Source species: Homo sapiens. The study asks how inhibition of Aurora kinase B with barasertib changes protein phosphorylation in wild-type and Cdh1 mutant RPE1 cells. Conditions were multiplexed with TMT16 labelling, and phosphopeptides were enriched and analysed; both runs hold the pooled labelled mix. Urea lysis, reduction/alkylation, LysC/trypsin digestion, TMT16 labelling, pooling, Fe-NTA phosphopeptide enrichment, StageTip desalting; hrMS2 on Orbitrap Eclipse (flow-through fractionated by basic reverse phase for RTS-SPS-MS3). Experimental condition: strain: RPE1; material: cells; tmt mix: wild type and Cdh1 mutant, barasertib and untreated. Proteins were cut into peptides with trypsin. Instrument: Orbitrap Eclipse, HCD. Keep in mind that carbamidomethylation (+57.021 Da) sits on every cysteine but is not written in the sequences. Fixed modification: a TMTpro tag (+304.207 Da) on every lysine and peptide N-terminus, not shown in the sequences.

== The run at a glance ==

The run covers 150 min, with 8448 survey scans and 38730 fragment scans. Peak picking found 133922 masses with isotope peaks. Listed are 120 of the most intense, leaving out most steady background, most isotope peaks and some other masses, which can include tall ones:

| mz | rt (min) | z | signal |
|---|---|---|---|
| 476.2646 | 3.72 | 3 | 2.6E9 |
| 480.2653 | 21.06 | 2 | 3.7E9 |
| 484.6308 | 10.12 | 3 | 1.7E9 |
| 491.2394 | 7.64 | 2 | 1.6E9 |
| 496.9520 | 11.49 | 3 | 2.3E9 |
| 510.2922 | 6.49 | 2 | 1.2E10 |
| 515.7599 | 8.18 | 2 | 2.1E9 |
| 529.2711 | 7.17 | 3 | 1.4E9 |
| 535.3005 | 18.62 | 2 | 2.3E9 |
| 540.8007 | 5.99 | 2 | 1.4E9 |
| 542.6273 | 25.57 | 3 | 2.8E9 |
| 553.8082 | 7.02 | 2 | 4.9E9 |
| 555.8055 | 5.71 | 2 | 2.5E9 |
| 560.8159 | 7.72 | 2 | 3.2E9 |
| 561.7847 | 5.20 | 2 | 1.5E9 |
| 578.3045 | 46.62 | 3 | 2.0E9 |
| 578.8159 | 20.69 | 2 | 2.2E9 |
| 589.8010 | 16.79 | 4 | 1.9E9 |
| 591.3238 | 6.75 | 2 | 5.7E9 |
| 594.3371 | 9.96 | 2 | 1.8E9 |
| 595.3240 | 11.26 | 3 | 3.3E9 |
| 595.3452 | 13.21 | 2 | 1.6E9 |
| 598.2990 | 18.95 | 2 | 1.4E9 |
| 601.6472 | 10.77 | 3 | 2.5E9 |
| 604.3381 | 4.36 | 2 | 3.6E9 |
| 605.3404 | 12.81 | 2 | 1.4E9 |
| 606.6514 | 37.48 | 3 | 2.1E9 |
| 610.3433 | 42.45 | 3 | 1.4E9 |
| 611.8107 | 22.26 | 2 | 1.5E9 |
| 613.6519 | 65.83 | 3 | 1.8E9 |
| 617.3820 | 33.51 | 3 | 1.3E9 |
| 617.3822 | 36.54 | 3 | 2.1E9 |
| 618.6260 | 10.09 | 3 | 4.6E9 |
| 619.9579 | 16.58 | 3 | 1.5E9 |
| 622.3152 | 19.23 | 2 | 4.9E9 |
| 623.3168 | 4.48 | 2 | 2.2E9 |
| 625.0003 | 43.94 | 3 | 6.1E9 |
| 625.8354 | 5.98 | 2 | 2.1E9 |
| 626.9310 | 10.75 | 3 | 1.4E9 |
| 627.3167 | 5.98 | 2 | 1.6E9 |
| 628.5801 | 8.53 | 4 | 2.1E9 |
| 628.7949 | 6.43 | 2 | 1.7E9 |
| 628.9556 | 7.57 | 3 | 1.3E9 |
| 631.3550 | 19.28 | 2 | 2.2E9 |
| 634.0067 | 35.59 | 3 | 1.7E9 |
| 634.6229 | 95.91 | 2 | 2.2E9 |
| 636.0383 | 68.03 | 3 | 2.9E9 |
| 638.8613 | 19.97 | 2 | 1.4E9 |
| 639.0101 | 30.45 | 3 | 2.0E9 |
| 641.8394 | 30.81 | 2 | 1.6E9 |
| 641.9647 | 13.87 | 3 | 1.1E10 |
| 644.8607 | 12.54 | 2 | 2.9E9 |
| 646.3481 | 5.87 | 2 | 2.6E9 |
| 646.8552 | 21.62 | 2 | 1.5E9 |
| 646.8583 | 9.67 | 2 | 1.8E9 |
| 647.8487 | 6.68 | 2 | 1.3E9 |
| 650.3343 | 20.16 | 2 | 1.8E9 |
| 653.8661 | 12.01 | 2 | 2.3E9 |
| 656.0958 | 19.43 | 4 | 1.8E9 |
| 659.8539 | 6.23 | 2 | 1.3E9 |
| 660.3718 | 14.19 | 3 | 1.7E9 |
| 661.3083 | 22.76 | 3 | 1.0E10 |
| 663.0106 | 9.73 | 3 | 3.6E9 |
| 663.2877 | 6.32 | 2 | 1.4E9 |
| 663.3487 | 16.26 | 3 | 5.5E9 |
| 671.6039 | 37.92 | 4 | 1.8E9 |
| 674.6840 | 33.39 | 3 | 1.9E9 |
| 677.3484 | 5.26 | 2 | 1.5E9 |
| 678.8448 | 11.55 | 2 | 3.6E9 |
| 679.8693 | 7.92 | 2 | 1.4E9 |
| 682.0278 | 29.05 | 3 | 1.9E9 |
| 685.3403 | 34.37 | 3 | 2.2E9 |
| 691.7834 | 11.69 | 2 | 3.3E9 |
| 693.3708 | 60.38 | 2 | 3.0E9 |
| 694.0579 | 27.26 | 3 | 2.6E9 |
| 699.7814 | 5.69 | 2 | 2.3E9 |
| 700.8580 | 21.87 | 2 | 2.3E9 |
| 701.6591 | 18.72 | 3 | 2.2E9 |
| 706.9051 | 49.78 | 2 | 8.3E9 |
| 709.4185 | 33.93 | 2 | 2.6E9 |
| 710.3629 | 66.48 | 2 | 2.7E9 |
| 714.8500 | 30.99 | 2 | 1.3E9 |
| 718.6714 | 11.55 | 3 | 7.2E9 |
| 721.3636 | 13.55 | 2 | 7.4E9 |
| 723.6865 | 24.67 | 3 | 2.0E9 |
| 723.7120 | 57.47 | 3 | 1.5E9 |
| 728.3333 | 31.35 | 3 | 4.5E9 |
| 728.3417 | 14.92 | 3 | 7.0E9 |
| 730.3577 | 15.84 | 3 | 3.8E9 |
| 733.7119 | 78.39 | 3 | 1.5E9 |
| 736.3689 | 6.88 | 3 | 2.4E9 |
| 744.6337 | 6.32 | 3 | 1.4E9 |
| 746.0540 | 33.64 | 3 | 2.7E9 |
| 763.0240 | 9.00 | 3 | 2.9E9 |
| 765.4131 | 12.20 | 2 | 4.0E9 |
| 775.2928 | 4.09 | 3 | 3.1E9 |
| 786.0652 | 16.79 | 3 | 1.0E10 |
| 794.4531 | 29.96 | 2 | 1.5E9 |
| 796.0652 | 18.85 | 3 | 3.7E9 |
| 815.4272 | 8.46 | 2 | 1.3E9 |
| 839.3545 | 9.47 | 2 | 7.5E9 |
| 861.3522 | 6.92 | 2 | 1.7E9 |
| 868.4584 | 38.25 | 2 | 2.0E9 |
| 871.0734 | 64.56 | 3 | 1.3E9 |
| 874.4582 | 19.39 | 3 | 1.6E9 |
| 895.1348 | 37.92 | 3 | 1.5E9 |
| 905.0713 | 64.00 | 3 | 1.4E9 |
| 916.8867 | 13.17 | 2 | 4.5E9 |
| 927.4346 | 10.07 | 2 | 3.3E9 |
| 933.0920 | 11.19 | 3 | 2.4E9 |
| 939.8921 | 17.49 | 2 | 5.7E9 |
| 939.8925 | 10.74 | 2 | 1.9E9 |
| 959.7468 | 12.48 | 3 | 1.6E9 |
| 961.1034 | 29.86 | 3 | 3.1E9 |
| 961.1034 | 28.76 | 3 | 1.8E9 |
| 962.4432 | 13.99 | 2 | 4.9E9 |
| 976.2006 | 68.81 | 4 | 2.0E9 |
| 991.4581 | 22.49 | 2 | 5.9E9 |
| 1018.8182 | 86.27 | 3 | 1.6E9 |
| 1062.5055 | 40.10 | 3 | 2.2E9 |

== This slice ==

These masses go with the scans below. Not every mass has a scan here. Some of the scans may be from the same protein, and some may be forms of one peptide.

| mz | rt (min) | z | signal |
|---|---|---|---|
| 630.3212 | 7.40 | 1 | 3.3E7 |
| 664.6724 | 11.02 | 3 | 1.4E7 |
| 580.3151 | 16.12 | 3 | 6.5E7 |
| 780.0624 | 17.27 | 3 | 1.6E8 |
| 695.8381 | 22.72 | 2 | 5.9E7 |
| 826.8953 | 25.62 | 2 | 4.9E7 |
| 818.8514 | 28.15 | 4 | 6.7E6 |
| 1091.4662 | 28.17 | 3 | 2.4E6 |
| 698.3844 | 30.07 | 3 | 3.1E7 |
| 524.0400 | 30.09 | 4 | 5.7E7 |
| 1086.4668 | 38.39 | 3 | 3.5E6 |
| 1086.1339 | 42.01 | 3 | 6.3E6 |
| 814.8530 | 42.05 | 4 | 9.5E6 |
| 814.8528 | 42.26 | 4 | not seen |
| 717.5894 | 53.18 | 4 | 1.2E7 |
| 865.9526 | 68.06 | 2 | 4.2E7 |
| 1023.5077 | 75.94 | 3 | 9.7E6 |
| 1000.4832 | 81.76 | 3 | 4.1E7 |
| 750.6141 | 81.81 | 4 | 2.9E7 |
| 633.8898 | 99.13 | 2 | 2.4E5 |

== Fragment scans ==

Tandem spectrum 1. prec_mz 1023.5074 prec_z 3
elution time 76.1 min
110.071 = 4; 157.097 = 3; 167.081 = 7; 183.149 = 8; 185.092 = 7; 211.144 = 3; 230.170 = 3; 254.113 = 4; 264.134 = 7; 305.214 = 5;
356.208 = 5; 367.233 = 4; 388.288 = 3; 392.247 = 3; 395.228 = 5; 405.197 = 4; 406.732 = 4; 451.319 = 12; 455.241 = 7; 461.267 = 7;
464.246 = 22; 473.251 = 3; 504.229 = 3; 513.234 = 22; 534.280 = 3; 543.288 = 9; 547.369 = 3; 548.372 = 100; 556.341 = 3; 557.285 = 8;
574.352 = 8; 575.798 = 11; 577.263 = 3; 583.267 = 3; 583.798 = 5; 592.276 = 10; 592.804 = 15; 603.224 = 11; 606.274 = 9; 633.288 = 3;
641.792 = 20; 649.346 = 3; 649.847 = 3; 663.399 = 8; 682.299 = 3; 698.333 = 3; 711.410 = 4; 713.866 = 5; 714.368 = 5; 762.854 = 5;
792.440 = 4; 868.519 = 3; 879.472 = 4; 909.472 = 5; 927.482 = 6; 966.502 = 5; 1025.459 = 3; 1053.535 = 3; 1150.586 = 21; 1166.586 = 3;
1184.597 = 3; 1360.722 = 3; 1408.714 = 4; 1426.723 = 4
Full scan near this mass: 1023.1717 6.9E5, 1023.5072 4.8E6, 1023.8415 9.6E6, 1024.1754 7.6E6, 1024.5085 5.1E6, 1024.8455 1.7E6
Ion assignments: 110.071 immonium H | 157.097 int. PS-CO | 167.081 int. PS-H2O | 183.149 int. PL-CO | 185.092 int. PS | 211.144 int. PL | 305.214 intact tag | 356.208 b4-H3PO4^2+ | 392.247 b1 | 395.228 int. PSPL | 405.197 b4^2+ | 406.732 b5-H3PO4^2+ | 451.319 y1 | 461.267 b2-H3PO4 | 464.246 b6-H3PO4^2+ | 504.229 b6-H2O^2+ | 513.234 b6^2+ | 548.372 y2 | 557.285 b7-H3PO4^2+ | 574.352 b3-H3PO4 | 575.798 y8^2+ | 592.804 b8-H3PO4^2+ | 603.224 int. PSSSED | 606.274 b7^2+ | 641.792 b8^2+ | 649.346 b9-H3PO4^2+ | 649.847 b9-H3PO4^2+ isotope | 663.399 y3 | 698.333 b9^2+ | 711.410 b4-H3PO4 | 713.866 b10-H3PO4^2+ | 714.368 b10-H3PO4^2+ isotope | 762.854 b10^2+ | 792.440 y4 | 879.472 y5 | 927.482 b6-H3PO4 | 966.502 y6 | 1025.459 b6 | 1053.535 y7 | 1150.586 y8 | 1184.597 b8-H3PO4 | 1360.722 y10 | 1426.723 b10-H3PO4
Candidate: SS(+79.97)LHTDWALEPSPLPSSSEDPK, favoured; alternatively S(+79.97)SLHTDWALEPSPLPSSSEDPK, outside chance
Localization is not certain.
From: Rho GTPase-activating protein 22 (ARHGAP22, Q7Z5H3)

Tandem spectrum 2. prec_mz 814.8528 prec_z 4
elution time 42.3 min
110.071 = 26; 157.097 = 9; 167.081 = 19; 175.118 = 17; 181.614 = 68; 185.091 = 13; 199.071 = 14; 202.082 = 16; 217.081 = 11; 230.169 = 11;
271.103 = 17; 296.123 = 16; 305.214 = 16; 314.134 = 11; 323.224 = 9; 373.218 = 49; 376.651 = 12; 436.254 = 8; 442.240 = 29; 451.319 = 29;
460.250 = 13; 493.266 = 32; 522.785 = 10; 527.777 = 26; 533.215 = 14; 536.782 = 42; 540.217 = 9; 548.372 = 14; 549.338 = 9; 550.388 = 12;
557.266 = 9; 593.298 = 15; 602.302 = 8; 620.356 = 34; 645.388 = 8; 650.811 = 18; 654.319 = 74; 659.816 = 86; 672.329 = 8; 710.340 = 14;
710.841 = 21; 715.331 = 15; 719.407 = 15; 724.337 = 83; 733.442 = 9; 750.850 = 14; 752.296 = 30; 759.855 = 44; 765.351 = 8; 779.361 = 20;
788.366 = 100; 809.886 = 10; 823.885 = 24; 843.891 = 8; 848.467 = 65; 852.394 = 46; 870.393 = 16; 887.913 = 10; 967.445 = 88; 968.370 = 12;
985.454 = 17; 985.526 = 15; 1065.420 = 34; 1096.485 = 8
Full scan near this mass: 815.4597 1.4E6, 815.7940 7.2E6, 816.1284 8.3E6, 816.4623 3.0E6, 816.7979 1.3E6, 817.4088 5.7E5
Ion assignments: 110.071 immonium H | 157.097 int. PS-CO | 167.081 int. PS-H2O | 175.118 y1 | 185.091 int. PS | 199.071 int. SE-H2O | 202.082 int. SN | 217.081 int. SE | 296.123 int. SEP-H2O | 305.214 intact tag | 314.134 int. SEP | 373.218 y3 | 376.651 y6^2+ | 442.240 y4-H3PO4 | 493.266 b6^2+ | 527.777 b7-H2O^2+ | 533.215 y9^2+ | 536.782 b7^2+ | 540.217 y4 | 557.266 y5-H3PO4 | 593.298 b8-H2O^2+ | 602.302 b8^2+ | 620.356 b3 | 650.811 b9-H2O^2+ | 654.319 y6-H3PO4 | 659.816 b9^2+ | 715.331 b10-H2O^2+ | 724.337 b10^2+ | 733.442 b4 | 750.850 b11-H2O^2+ | 752.296 y6 | 759.855 b11^2+ | 779.361 b12-H2O^2+ | 788.366 b12^2+ | 823.885 b13^2+ | 848.467 b5 | 852.394 b14^2+ | 870.393 y8-H3PO4 | 887.913 b15^2+ | 967.445 y9-H3PO4 | 968.370 y8 | 985.526 b6 | 1065.420 y9 | 1096.485 b19^2+
Candidate: SLDLDHSMDEAGAGASNSEPSEPDS(+79.97)PTR, secure
From: Rho GTPase-activating protein 22 (ARHGAP22, Q7Z5H3)

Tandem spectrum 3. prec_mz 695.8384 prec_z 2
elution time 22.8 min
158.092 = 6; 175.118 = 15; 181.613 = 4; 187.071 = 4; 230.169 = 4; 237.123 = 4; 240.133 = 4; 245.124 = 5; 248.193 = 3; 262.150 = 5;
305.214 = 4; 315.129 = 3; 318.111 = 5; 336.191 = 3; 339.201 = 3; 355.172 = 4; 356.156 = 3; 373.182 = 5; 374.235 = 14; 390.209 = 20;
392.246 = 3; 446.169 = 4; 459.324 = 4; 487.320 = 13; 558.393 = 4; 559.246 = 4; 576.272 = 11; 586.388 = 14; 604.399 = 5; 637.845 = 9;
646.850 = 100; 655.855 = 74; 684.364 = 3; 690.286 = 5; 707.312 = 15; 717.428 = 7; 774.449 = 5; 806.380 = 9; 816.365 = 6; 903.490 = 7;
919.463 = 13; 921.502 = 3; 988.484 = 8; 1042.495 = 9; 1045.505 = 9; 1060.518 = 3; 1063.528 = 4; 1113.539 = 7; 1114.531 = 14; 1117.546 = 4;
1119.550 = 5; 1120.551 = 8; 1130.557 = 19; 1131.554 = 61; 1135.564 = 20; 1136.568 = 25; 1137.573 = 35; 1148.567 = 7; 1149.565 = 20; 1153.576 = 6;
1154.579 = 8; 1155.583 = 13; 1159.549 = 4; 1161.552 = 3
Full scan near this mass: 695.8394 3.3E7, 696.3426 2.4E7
Ion assignments: 158.092 y1-NH3 | 175.118 y1 | 245.124 y2-NH3 | 262.150 y2 | 305.214 intact tag | 315.129 int. GEQ | 318.111 int. MGE | 373.182 y3-NH3 | 390.209 y3 | 446.169 int. MGEQ | 487.320 b2-H3PO4 | 559.246 y5-NH3 | 576.272 y5 | 586.388 b3-H3PO4 | 646.850 precursor-H3PO4^2+ | 684.364 b3 | 690.286 y6-NH3 | 707.312 y6 | 717.428 b4-H3PO4 | 774.449 b5-H3PO4 | 806.380 y7 | 903.490 b6-H3PO4 | 919.463 y8
Candidate: S(+79.97)LVMGEQSR, secure
From: Rho GTPase-activating protein 22 (ARHGAP22, Q7Z5H3)

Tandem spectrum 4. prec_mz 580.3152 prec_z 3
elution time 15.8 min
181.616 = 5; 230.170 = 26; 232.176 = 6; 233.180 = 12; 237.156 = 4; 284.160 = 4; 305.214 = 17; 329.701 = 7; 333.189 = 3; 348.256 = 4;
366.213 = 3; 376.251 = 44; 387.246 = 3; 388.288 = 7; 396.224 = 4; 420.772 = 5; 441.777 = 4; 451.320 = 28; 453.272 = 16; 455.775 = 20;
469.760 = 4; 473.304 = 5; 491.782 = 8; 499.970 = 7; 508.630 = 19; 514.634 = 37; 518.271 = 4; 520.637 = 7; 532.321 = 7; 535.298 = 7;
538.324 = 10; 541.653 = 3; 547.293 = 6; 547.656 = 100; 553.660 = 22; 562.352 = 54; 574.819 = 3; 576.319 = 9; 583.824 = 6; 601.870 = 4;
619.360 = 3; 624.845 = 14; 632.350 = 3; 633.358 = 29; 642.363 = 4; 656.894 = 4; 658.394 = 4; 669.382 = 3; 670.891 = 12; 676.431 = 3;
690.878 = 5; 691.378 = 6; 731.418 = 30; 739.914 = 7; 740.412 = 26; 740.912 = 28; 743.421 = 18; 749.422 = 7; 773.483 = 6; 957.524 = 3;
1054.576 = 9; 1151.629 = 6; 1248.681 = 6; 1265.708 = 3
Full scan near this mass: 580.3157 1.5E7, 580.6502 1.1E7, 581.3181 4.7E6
Ion assignments: 284.160 y3-H3PO4 | 305.214 intact tag | 348.256 a1 | 366.213 y7-H3PO4^2+ | 376.251 b1 | 455.775 b6^2+ | 473.304 b2 | 535.298 int. PPPSR | 547.656 precursor-H3PO4^3+ | 632.350 int. PPPSRP | 633.358 y12-H3PO4^2+ | 670.891 b10-NH3^2+ | 731.418 y7-H3PO4 | 1265.708 y12-H3PO4
Candidate: APPPSRPPPRPS(+79.97)V, favoured; alternatively APPPS(+79.97)RPPPRPSV, outside chance
Localization is not certain.
From: Anthrax toxin receptor 1 (ANTXR1, Q9H6X2)

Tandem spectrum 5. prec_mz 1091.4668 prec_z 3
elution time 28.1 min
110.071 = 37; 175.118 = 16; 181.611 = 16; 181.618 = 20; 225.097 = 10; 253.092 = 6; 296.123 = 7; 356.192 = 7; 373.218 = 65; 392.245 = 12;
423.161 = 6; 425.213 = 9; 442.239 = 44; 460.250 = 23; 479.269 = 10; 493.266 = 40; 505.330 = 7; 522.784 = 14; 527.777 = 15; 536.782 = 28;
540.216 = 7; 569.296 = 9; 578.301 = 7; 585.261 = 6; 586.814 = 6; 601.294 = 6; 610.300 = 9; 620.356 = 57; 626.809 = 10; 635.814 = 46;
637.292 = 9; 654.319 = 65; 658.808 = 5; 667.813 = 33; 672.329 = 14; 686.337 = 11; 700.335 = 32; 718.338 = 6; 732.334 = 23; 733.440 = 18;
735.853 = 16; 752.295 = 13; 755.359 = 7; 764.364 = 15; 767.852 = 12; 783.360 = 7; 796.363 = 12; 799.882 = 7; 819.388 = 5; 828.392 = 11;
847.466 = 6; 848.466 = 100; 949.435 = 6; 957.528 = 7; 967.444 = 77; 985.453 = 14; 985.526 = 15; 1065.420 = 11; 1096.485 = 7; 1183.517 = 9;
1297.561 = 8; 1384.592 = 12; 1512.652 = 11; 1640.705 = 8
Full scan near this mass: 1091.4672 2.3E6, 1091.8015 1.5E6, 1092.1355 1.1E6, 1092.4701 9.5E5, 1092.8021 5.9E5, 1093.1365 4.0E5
Against scan 2, this peptide measures about 16.00 Da heavier. Recurring here: that scan's b6, b6^2+, b7^2+, y1, y3, y4, y6 and y9. Moved by the same mass, divided by the ion's charge: scan 2's b8^2+ to 610.300, b9^2+ to 667.813, b10^2+ to 732.334, b11^2+ to 767.852, b12^2+ to 796.363.
Ion assignments: 110.071 immonium H | 175.118 y1 | 225.097 int. HS | 253.092 int. DH | 356.192 y3-NH3 | 373.218 y3 | 392.245 b1 | 442.239 y4-H3PO4 | 493.266 b6^2+ | 505.330 b2 | 527.777 b7-H2O^2+ | 536.782 b7^2+ | 540.216 y4 | 601.294 b8-H2O^2+ | 610.300 b8^2+ | 620.356 b3 | 654.319 y6-H3PO4 | 658.808 b9-H2O^2+ | 667.813 b9^2+ | 732.334 b10^2+ | 733.440 b4 | 752.295 y6 | 767.852 b11^2+ | 783.360 y7-H3PO4 | 796.363 b12^2+ | 848.466 b5 | 957.528 a6 | 967.444 y9-H3PO4 | 985.526 b6 | 1065.420 y9 | 1096.485 y10-H3PO4 | 1183.517 y11-H3PO4 | 1297.561 y12-H3PO4 | 1384.592 y13-H3PO4 | 1512.652 y15-H3PO4 | 1640.705 y17-H3PO4
Candidate: SLDLDHSM(+15.99)DEAGAGASNSEPSEPDS(+79.97)PTR, secure
From: Rho GTPase-activating protein 22 (ARHGAP22, Q7Z5H3)

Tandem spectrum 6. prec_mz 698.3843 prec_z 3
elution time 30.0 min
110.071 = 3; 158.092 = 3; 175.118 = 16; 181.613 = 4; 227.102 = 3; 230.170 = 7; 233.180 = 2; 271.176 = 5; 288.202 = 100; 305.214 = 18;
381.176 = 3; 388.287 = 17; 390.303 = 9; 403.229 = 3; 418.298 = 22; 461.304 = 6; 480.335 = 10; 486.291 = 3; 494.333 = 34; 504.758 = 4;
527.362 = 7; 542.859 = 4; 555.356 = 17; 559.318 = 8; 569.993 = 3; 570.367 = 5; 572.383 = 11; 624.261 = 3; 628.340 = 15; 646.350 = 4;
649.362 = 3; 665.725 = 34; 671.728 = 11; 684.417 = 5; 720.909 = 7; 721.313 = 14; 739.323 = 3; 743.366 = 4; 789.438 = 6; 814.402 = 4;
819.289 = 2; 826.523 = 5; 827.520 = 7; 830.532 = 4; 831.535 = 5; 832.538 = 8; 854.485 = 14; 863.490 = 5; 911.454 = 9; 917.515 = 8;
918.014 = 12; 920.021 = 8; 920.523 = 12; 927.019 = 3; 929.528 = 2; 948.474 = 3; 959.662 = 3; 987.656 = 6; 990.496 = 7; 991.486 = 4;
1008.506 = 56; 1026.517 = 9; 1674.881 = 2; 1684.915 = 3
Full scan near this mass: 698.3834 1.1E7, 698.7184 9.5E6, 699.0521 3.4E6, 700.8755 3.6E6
Ion assignments: 110.071 immonium H | 158.092 y1-NH3 | 175.118 y1 | 271.176 y2-NH3 | 288.202 y2 | 305.214 intact tag | 381.176 int. PPAD | 390.303 a1 | 403.229 y3 | 418.298 b1 | 494.333 b3^2+ | 504.758 y10-H3PO4^2+ | 527.362 a2 | 542.859 b4^2+ | 555.356 b2 | 559.318 y5 | 570.367 int. HK | 628.340 y6-H3PO4 | 665.725 precursor-H3PO4^3+ | 684.417 b7^2+ | 720.909 y11-H3PO4^2+ | 743.366 y7-H3PO4 | 789.438 y12-H3PO4^2+ | 814.402 y8-H3PO4 | 854.485 b11-H3PO4^2+ | 911.454 y9-H3PO4 | 959.662 a3 | 987.656 b3 | 1008.506 y10-H3PO4
Candidate: LHKPPADS(+79.97)GVDLR, secure
From: Monocarboxylate transporter 4 (SLC16A3, O15427)

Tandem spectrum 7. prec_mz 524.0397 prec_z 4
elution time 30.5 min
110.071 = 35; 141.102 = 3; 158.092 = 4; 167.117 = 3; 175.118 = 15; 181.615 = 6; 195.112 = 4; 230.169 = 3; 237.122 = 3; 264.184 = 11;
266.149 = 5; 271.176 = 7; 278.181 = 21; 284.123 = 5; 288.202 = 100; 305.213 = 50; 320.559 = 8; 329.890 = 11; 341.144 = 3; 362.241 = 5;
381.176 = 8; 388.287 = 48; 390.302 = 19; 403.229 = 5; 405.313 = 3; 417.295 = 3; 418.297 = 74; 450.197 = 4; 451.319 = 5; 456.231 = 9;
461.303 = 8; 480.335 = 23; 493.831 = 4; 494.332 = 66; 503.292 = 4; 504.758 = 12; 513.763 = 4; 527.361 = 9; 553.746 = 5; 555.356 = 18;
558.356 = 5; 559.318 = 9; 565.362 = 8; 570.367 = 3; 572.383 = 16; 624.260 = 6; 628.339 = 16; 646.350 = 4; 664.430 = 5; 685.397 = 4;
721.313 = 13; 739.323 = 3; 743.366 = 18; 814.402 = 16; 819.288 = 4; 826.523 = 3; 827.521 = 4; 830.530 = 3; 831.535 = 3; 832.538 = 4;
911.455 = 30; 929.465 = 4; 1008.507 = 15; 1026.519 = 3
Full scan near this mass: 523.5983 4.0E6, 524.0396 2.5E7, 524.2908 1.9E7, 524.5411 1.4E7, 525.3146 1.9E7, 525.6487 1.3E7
The same neutral mass as scan 6, at another charge and at about the same time. Shared peaks include scan 6's b1, b2, b3^2+, y1, y2, y3 and y5.
Ion assignments: 110.071 immonium H | 158.092 y1-NH3 | 167.117 int. PP-CO | 175.118 y1 | 195.112 int. PP | 266.149 int. PPA | 271.176 y2-NH3 | 278.181 b2^2+ | 284.123 int. PAD | 288.202 y2 | 305.213 intact tag | 329.890 b3^3+ | 362.241 b4^3+ | 381.176 int. PPAD | 390.302 a1 | 403.229 y3 | 418.297 b1 | 456.231 y9-H3PO4^2+ | 494.332 b3^2+ | 504.758 y10-H3PO4^2+ | 527.361 a2 | 553.746 y10^2+ | 555.356 b2 | 559.318 y5 | 570.367 int. HK | 628.339 y6-H3PO4 | 743.366 y7-H3PO4 | 814.402 y8-H3PO4 | 911.455 y9-H3PO4 | 1008.507 y10-H3PO4
Candidate: LHKPPADS(+79.97)GVDLR, secure
From: Monocarboxylate transporter 4 (SLC16A3, O15427)

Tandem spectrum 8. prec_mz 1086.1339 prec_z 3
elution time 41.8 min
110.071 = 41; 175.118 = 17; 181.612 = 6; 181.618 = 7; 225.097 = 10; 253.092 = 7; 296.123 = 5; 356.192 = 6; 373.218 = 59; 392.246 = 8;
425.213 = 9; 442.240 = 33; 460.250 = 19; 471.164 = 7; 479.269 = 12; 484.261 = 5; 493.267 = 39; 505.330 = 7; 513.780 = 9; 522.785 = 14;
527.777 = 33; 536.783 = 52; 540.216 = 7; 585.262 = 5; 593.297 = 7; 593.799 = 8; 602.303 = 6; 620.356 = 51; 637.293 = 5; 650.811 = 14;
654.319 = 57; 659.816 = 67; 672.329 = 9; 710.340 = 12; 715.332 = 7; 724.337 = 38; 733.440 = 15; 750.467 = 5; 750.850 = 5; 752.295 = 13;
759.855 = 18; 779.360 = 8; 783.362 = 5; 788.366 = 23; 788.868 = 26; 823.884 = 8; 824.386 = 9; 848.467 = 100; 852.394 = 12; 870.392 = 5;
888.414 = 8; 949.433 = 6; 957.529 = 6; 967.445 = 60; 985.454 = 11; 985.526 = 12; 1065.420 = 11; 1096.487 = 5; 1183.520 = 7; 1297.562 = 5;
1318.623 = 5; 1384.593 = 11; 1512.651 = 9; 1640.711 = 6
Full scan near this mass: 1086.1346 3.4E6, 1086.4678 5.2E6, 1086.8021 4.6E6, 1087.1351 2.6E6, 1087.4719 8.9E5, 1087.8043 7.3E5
The same neutral mass as scan 2, in a different charge state and at about the same time. Recurring here: that scan's b13^2+, b14^2+, b19^2+, y1, y3, y4, y6 and y9.
Ion assignments: 110.071 immonium H | 175.118 y1 | 225.097 int. HS | 253.092 int. DH | 356.192 y3-NH3 | 373.218 y3 | 392.246 b1 | 442.240 y4-H3PO4 | 471.164 int. DHSM | 484.261 b6-H2O^2+ | 493.267 b6^2+ | 505.330 b2 | 527.777 b7-H2O^2+ | 536.783 b7^2+ | 540.216 y4 | 593.297 b8-H2O^2+ | 593.799 b8-H2O^2+ isotope | 602.303 b8^2+ | 620.356 b3 | 650.811 b9-H2O^2+ | 654.319 y6-H3PO4 | 659.816 b9^2+ | 715.332 b10-H2O^2+ | 724.337 b10^2+ | 733.440 b4 | 750.850 b11-H2O^2+ | 752.295 y6 | 759.855 b11^2+ | 779.360 b12-H2O^2+ | 783.362 y7-H3PO4 | 788.366 b12^2+ | 788.868 b12^2+ isotope | 823.884 b13^2+ | 824.386 b13^2+ isotope | 848.467 b5 | 852.394 b14^2+ | 870.392 y8-H3PO4 | 957.529 a6 | 967.445 y9-H3PO4 | 985.526 b6 | 1065.420 y9 | 1096.487 b19^2+ | 1183.520 y11-H3PO4 | 1297.562 y12-H3PO4 | 1318.623 b9 | 1384.593 y13-H3PO4 | 1512.651 y15-H3PO4 | 1640.711 y17-H3PO4
Candidate: SLDLDHSMDEAGAGASNSEPSEPDS(+79.97)PTR, secure
From: Rho GTPase-activating protein 22 (ARHGAP22, Q7Z5H3)

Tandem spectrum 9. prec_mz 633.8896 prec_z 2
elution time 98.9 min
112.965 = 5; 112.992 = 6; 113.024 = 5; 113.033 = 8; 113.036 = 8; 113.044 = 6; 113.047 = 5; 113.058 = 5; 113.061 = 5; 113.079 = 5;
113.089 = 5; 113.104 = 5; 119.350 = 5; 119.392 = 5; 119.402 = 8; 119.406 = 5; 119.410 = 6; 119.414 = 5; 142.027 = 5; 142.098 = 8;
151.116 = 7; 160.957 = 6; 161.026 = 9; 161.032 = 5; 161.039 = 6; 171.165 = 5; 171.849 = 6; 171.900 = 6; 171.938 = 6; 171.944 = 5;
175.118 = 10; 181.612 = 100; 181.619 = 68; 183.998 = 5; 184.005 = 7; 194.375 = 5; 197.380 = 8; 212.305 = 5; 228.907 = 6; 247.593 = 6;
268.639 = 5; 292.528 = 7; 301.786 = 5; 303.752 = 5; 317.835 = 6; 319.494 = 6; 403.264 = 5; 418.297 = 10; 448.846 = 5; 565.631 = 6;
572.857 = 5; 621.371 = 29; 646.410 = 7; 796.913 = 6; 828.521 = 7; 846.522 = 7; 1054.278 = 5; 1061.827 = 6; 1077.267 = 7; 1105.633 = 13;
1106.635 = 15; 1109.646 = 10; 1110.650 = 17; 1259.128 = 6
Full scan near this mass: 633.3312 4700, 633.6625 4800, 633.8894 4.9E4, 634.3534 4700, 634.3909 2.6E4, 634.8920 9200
Ion assignments: 175.118 y1 | 418.297 b1 | 621.371 y5 | 646.410 b3 | 846.522 b5
Candidate: LLDLSVFR, uncertain
From: Monocarboxylate transporter 4 (SLC16A3, O15427), if the peptide is right

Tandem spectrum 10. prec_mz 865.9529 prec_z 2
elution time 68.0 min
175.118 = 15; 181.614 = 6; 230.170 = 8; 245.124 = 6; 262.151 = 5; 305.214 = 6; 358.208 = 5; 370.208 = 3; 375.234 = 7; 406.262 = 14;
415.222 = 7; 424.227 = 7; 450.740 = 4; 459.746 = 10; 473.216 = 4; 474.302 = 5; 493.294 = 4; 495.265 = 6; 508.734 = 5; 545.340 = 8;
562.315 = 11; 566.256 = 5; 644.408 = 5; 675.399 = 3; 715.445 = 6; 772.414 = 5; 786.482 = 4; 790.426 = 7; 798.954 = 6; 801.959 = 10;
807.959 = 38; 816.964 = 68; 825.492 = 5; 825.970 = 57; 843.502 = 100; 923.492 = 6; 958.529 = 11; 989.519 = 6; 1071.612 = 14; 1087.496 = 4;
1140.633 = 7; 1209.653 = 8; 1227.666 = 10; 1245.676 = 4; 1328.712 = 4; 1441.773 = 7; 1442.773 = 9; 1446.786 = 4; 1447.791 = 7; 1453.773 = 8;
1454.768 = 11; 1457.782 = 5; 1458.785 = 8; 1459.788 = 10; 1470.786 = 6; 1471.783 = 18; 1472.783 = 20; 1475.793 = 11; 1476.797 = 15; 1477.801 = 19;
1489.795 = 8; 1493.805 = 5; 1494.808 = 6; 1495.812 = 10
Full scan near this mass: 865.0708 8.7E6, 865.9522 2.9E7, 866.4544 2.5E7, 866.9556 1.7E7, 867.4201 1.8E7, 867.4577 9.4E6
Ion assignments: 175.118 y1 | 245.124 y2-NH3 | 262.151 y2 | 305.214 intact tag | 358.208 y3-NH3 | 375.234 y3 | 406.262 b1 | 474.302 y4 | 493.294 b2 | 545.340 y5 | 562.315 b3-H3PO4 | 644.408 y6 | 675.399 b4-H3PO4 | 715.445 y7 | 786.482 y8 | 790.426 b5-H3PO4 | 816.964 precursor-H3PO4^2+ | 825.492 y9-H2O | 843.502 y9 | 958.529 y10 | 989.519 b8-H3PO4 | 1071.612 y11 | 1087.496 b8 | 1140.633 y12-H3PO4 | 1227.666 y13-H3PO4
Candidate: TSS(+79.97)LDGAAVAVLSR, secure
From: Rho GTPase-activating protein 22 (ARHGAP22, Q7Z5H3)

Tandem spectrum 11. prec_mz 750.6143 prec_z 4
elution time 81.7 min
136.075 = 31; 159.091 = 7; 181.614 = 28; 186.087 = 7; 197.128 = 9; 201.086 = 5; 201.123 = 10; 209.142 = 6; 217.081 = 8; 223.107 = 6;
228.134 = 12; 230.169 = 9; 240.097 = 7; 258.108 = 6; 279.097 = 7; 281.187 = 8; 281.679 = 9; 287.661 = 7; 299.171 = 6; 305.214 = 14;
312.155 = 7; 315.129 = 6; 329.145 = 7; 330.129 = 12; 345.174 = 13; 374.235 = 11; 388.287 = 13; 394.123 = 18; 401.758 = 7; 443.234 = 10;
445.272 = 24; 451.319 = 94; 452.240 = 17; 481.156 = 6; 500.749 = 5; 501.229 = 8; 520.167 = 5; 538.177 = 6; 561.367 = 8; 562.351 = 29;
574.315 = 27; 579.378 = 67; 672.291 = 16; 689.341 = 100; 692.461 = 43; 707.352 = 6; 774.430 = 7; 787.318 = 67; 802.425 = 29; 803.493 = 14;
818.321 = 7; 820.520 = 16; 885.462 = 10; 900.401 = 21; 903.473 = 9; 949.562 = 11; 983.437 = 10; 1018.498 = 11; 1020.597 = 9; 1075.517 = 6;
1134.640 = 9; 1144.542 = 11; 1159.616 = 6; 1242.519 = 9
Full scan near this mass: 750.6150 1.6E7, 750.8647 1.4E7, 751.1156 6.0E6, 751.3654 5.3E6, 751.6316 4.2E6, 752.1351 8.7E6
Ion assignments: 136.075 immonium Y | 186.087 int. NA | 201.086 int. AE | 217.081 int. TD | 228.134 int. LN | 240.097 int. EQ-H2O | 258.108 int. EQ | 279.097 int. YD | 281.679 y2-NH3^2+ | 299.171 int. LNA | 305.214 intact tag | 315.129 int. NAE | 329.145 int. AEQ | 330.129 int. DDV | 394.123 int. YDD | 445.272 b2-H3PO4 | 451.319 y1 | 481.156 int. SYDD | 561.367 y2-H2O | 562.351 y2-NH3 | 574.315 b3-H3PO4 | 579.378 y2 | 672.291 b3 | 689.341 b4-H3PO4 | 692.461 y3 | 787.318 b4 | 802.425 b5-H3PO4 | 803.493 y4-NH3 | 820.520 y4 | 900.401 b5 | 903.473 b6-H3PO4 | 949.562 y5 | 983.437 b6-H2O | 1018.498 b7-H3PO4 | 1020.597 y6 | 1075.517 b8-H3PO4 | 1134.640 y7 | 1242.519 b9-H2O
Candidate: S(+79.97)AEDLTDGSYDDVLNAEQLQK, secure
From: Isoform 2 of Armadillo repeat-containing protein 10 (ARMC10, Q8N2F6-2) (or a close relative)

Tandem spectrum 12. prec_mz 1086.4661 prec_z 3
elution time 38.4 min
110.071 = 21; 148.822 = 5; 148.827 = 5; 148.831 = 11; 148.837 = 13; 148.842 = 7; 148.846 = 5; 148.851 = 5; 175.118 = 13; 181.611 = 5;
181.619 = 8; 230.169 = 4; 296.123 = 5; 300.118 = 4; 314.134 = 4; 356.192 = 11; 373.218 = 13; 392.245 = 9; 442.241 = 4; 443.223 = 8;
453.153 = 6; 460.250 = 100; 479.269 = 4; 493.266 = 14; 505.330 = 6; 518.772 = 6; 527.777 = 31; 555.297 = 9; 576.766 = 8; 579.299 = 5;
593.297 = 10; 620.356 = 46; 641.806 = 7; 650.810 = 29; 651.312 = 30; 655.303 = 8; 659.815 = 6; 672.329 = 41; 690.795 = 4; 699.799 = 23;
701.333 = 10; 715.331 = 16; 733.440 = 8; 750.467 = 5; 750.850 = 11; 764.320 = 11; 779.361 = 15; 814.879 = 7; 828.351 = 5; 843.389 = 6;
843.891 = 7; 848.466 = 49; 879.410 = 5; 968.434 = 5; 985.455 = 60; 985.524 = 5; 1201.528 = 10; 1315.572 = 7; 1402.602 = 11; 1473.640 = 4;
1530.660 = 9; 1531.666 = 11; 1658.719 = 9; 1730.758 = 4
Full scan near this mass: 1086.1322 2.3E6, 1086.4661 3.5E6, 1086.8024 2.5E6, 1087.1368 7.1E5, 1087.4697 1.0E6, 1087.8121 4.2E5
Ion assignments: 110.071 immonium H | 175.118 y1 | 296.123 int. SEP-H2O | 300.118 int. PDS | 314.134 int. SEP | 356.192 y3-NH3 | 373.218 y3 | 392.245 b1 | 442.241 y4-H2O | 443.223 y4-NH3 | 460.250 y4 | 493.266 b6^2+ | 505.330 b2 | 527.777 b7-H3PO4^2+ | 576.766 b7^2+ | 593.297 b8-H3PO4^2+ | 620.356 b3 | 650.810 b9-H3PO4^2+ | 651.312 b9-H3PO4^2+ isotope | 655.303 y6-NH3 | 672.329 y6 | 690.795 b9-H2O^2+ | 699.799 b9^2+ | 715.331 b10-H3PO4^2+ | 733.440 b4 | 750.850 b11-H3PO4^2+ | 764.320 b10^2+ | 779.361 b12-H3PO4^2+ | 814.879 b13-H3PO4^2+ | 828.351 b12^2+ | 843.389 b14-H3PO4^2+ | 843.891 b14-H3PO4^2+ isotope | 848.466 b5 | 968.434 y9-NH3 | 985.455 y9 | 985.524 b6 | 1201.528 y11 | 1315.572 y12 | 1402.602 y13 | 1473.640 y14 | 1530.660 y15 | 1531.666 y15 isotope | 1658.719 y17
Candidate: SLDLDHS(+79.97)MDEAGAGASNSEPSEPDSPTR as its M+1 isotope, secure
From: Rho GTPase-activating protein 22 (ARHGAP22, Q7Z5H3)

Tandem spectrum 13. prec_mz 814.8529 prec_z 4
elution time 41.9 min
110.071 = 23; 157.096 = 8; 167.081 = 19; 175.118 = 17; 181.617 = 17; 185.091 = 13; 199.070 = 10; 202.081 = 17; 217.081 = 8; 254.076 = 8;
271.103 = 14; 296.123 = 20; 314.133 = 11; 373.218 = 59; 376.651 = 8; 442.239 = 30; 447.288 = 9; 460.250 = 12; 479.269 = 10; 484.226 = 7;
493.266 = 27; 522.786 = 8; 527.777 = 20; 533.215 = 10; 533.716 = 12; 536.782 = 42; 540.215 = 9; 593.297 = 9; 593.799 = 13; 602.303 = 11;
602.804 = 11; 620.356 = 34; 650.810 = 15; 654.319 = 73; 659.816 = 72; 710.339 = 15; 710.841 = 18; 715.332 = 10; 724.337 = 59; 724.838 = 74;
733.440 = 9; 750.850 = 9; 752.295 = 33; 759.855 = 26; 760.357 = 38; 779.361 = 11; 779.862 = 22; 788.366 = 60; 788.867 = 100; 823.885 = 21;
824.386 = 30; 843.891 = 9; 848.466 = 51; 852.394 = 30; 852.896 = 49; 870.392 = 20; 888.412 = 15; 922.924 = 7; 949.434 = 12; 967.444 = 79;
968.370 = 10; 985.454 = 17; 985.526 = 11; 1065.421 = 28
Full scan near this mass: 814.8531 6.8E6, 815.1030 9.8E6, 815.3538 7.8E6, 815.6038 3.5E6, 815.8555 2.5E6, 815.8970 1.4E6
Same precursor as scan 2 and at about the same time. Recurring here: scan 2's y1, y3, y4, y6, y6^2+, y8, y9 and y9^2+.
Ion assignments: 110.071 immonium H | 157.096 int. PS-CO | 167.081 int. PS-H2O | 175.118 y1 | 185.091 int. PS | 199.070 int. SE-H2O | 202.081 int. SN | 217.081 int. SE | 296.123 int. SEP-H2O | 314.133 int. SEP | 373.218 y3 | 376.651 y6^2+ | 442.239 y4-H3PO4 | 484.226 y9-H3PO4^2+ | 493.266 b6^2+ | 527.777 b7-H2O^2+ | 533.215 y9^2+ | 533.716 y9^2+ isotope | 536.782 b7^2+ | 540.215 y4 | 593.297 b8-H2O^2+ | 593.799 b8-H2O^2+ isotope | 602.303 b8^2+ | 602.804 b8^2+ isotope | 620.356 b3 | 650.810 b9-H2O^2+ | 654.319 y6-H3PO4 | 659.816 b9^2+ | 715.332 b10-H2O^2+ | 724.337 b10^2+ | 724.838 b10^2+ isotope | 733.440 b4 | 750.850 b11-H2O^2+ | 752.295 y6 | 759.855 b11^2+ | 760.357 b11^2+ isotope | 779.361 b12-H2O^2+ | 788.366 b12^2+ | 788.867 b12^2+ isotope | 823.885 b13^2+ | 824.386 b13^2+ isotope | 848.466 b5 | 852.394 b14^2+ | 852.896 b14^2+ isotope | 870.392 y8-H3PO4 | 967.444 y9-H3PO4 | 968.370 y8 | 985.526 b6 | 1065.421 y9
Candidate: SLDLDHSMDEAGAGASNSEPSEPDS(+79.97)PTR, secure
From: Rho GTPase-activating protein 22 (ARHGAP22, Q7Z5H3)

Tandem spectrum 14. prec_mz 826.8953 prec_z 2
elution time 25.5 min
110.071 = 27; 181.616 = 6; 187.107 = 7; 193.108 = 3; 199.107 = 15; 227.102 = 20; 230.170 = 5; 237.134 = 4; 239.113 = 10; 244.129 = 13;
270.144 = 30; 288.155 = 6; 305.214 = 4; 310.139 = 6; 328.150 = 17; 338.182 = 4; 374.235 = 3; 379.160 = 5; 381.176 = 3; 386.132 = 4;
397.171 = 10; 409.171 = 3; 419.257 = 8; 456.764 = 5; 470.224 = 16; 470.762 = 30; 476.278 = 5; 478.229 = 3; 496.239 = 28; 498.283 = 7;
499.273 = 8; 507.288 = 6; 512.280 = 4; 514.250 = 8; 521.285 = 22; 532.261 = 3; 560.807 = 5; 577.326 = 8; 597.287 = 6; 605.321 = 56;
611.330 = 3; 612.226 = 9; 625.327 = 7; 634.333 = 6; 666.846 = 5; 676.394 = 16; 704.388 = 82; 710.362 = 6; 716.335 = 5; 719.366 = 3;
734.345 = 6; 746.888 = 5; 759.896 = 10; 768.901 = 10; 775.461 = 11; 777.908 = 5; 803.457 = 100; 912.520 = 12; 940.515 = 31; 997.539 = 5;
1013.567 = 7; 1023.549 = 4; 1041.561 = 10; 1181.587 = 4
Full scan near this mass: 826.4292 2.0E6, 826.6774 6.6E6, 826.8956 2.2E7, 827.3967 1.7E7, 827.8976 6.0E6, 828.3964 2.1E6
Ion assignments: 110.071 immonium H | 187.107 y2-H3PO4 | 199.107 int. TP | 227.102 int. PE | 237.134 int. VH | 239.113 int. HT | 288.155 y3-H3PO4 | 305.214 intact tag | 310.139 int. TPE-H2O | 328.150 int. TPE | 338.182 int. VHT | 386.132 y3 | 419.257 b1 | 470.762 b6^2+ | 476.278 b2 | 512.280 b7-H2O^2+ | 514.250 y5-H3PO4 | 521.285 b7^2+ | 560.807 b8-H2O^2+ | 577.326 a3 | 605.321 b3 | 612.226 y5 | 625.327 b9-H2O^2+ | 634.333 b9^2+ | 676.394 a4 | 704.388 b4 | 719.366 b11-H3PO4^2+ | 775.461 a5 | 777.908 precursor-H3PO4^2+ | 803.457 b5 | 912.520 a6 | 940.515 b6 | 1013.567 a7 | 1023.549 b7-H2O | 1041.561 b7
Candidate: NGEVVHTPETS(+79.97)V, favoured; alternatively NGEVVHTPET(+79.97)SV, outside chance
Localization is not certain.
From: Monocarboxylate transporter 4 (SLC16A3, O15427)

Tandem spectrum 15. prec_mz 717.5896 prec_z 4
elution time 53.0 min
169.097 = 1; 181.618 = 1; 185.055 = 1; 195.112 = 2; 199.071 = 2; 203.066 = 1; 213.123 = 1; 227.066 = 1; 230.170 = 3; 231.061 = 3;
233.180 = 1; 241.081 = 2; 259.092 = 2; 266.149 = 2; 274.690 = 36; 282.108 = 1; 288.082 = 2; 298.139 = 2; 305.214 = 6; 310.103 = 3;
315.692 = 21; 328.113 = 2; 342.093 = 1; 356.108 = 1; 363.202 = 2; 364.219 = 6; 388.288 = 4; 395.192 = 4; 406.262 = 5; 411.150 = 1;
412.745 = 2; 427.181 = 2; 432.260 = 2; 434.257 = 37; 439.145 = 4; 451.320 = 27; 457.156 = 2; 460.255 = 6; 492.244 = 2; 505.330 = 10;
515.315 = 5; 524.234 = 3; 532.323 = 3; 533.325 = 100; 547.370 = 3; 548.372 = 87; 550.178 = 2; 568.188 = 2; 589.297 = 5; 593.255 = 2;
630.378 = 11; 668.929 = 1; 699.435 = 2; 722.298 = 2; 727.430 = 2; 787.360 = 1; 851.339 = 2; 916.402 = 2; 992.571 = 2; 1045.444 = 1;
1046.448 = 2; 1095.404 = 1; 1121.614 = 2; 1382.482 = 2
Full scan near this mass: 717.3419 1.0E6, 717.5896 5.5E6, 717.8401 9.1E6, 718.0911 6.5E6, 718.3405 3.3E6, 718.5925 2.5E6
Ion assignments: 169.097 int. PA | 195.112 int. PP | 203.066 int. DD-CO | 231.061 int. DD | 241.081 int. EE-H2O | 259.092 int. EE | 266.149 int. PPA | 274.690 y2^2+ | 288.082 int. DDG | 298.139 int. PAE | 305.214 intact tag | 363.202 int. PPPA | 395.192 int. PPAE | 406.262 a1 | 427.181 int. PAEE | 434.257 b1 | 451.320 y1 | 460.255 int. PPPPA | 492.244 int. PPPAE | 505.330 a2 | 515.315 b2-H2O | 524.234 int. PPAEE | 533.325 b2 | 548.372 y2 | 589.297 int. PPPPAE | 630.378 b3 | 699.435 a4 | 727.430 b4 | 992.571 b7 | 1121.614 b8
Candidate: EVPPPPAEES(+79.97)EEEDDDGLPK, probable
From: Anthrax toxin receptor 1 (ANTXR1, Q9H6X2)

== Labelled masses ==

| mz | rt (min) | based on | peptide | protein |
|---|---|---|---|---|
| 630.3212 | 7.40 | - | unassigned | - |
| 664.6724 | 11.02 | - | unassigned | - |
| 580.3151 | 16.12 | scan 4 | APPPSRPPPRPS(+79.97)V (site uncertain) | ANTXR1 |
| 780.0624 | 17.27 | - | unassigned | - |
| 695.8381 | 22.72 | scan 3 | S(+79.97)LVMGEQSR | ARHGAP22 |
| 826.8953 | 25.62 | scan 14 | NGEVVHTPETS(+79.97)V (site uncertain) | SLC16A3 |
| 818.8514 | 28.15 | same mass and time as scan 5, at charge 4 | SLDLDHSM(+15.99)DEAGAGASNSEPSEPDS(+79.97)PTR | ARHGAP22 |
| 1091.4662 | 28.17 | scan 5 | SLDLDHSM(+15.99)DEAGAGASNSEPSEPDS(+79.97)PTR | ARHGAP22 |
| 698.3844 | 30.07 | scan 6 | LHKPPADS(+79.97)GVDLR | SLC16A3 |
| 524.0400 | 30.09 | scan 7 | LHKPPADS(+79.97)GVDLR | SLC16A3 |
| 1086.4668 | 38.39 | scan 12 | SLDLDHS(+79.97)MDEAGAGASNSEPSEPDSPTR as its M+1 isotope | ARHGAP22 |
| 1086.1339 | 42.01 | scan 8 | SLDLDHSMDEAGAGASNSEPSEPDS(+79.97)PTR | ARHGAP22 |
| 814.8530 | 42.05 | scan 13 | SLDLDHSMDEAGAGASNSEPSEPDS(+79.97)PTR | ARHGAP22 |
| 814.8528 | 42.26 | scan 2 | SLDLDHSMDEAGAGASNSEPSEPDS(+79.97)PTR | ARHGAP22 |
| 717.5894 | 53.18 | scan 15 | EVPPPPAEES(+79.97)EEEDDDGLPK | ANTXR1 |
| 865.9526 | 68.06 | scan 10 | TSS(+79.97)LDGAAVAVLSR | ARHGAP22 |
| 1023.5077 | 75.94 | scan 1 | SS(+79.97)LHTDWALEPSPLPSSSEDPK (site uncertain) | ARHGAP22 |
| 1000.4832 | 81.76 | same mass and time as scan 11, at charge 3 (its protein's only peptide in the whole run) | S(+79.97)AEDLTDGSYDDVLNAEQLQK | ARMC10 (or a close relative) (rests on one peptide) |
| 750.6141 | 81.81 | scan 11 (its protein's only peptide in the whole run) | S(+79.97)AEDLTDGSYDDVLNAEQLQK | ARMC10 (or a close relative) (rests on one peptide) |
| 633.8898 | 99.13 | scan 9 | LLDLSVFR (only a guess) | SLC16A3, if the peptide is right |

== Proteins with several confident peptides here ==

- Scans 1, 2, 3, 5, 8, 10, 12 and 13: 4 peptides of Rho GTPase-activating protein 22 (ARHGAP22, Q7Z5H3). These scans cover residues 16-24, 393-406 and 541-590 of its 698 residues.
- Scans 4 and 15: 2 peptides of Anthrax toxin receptor 1 (ANTXR1, Q9H6X2). These scans cover residues 353-372 and 552-564 of its 564 residues.
- Scans 6, 7 and 14: 2 peptides of Monocarboxylate transporter 4 (SLC16A3, O15427). These scans cover residues 429-441 and 454-465 of its 465 residues. Scan 9 may belong here too.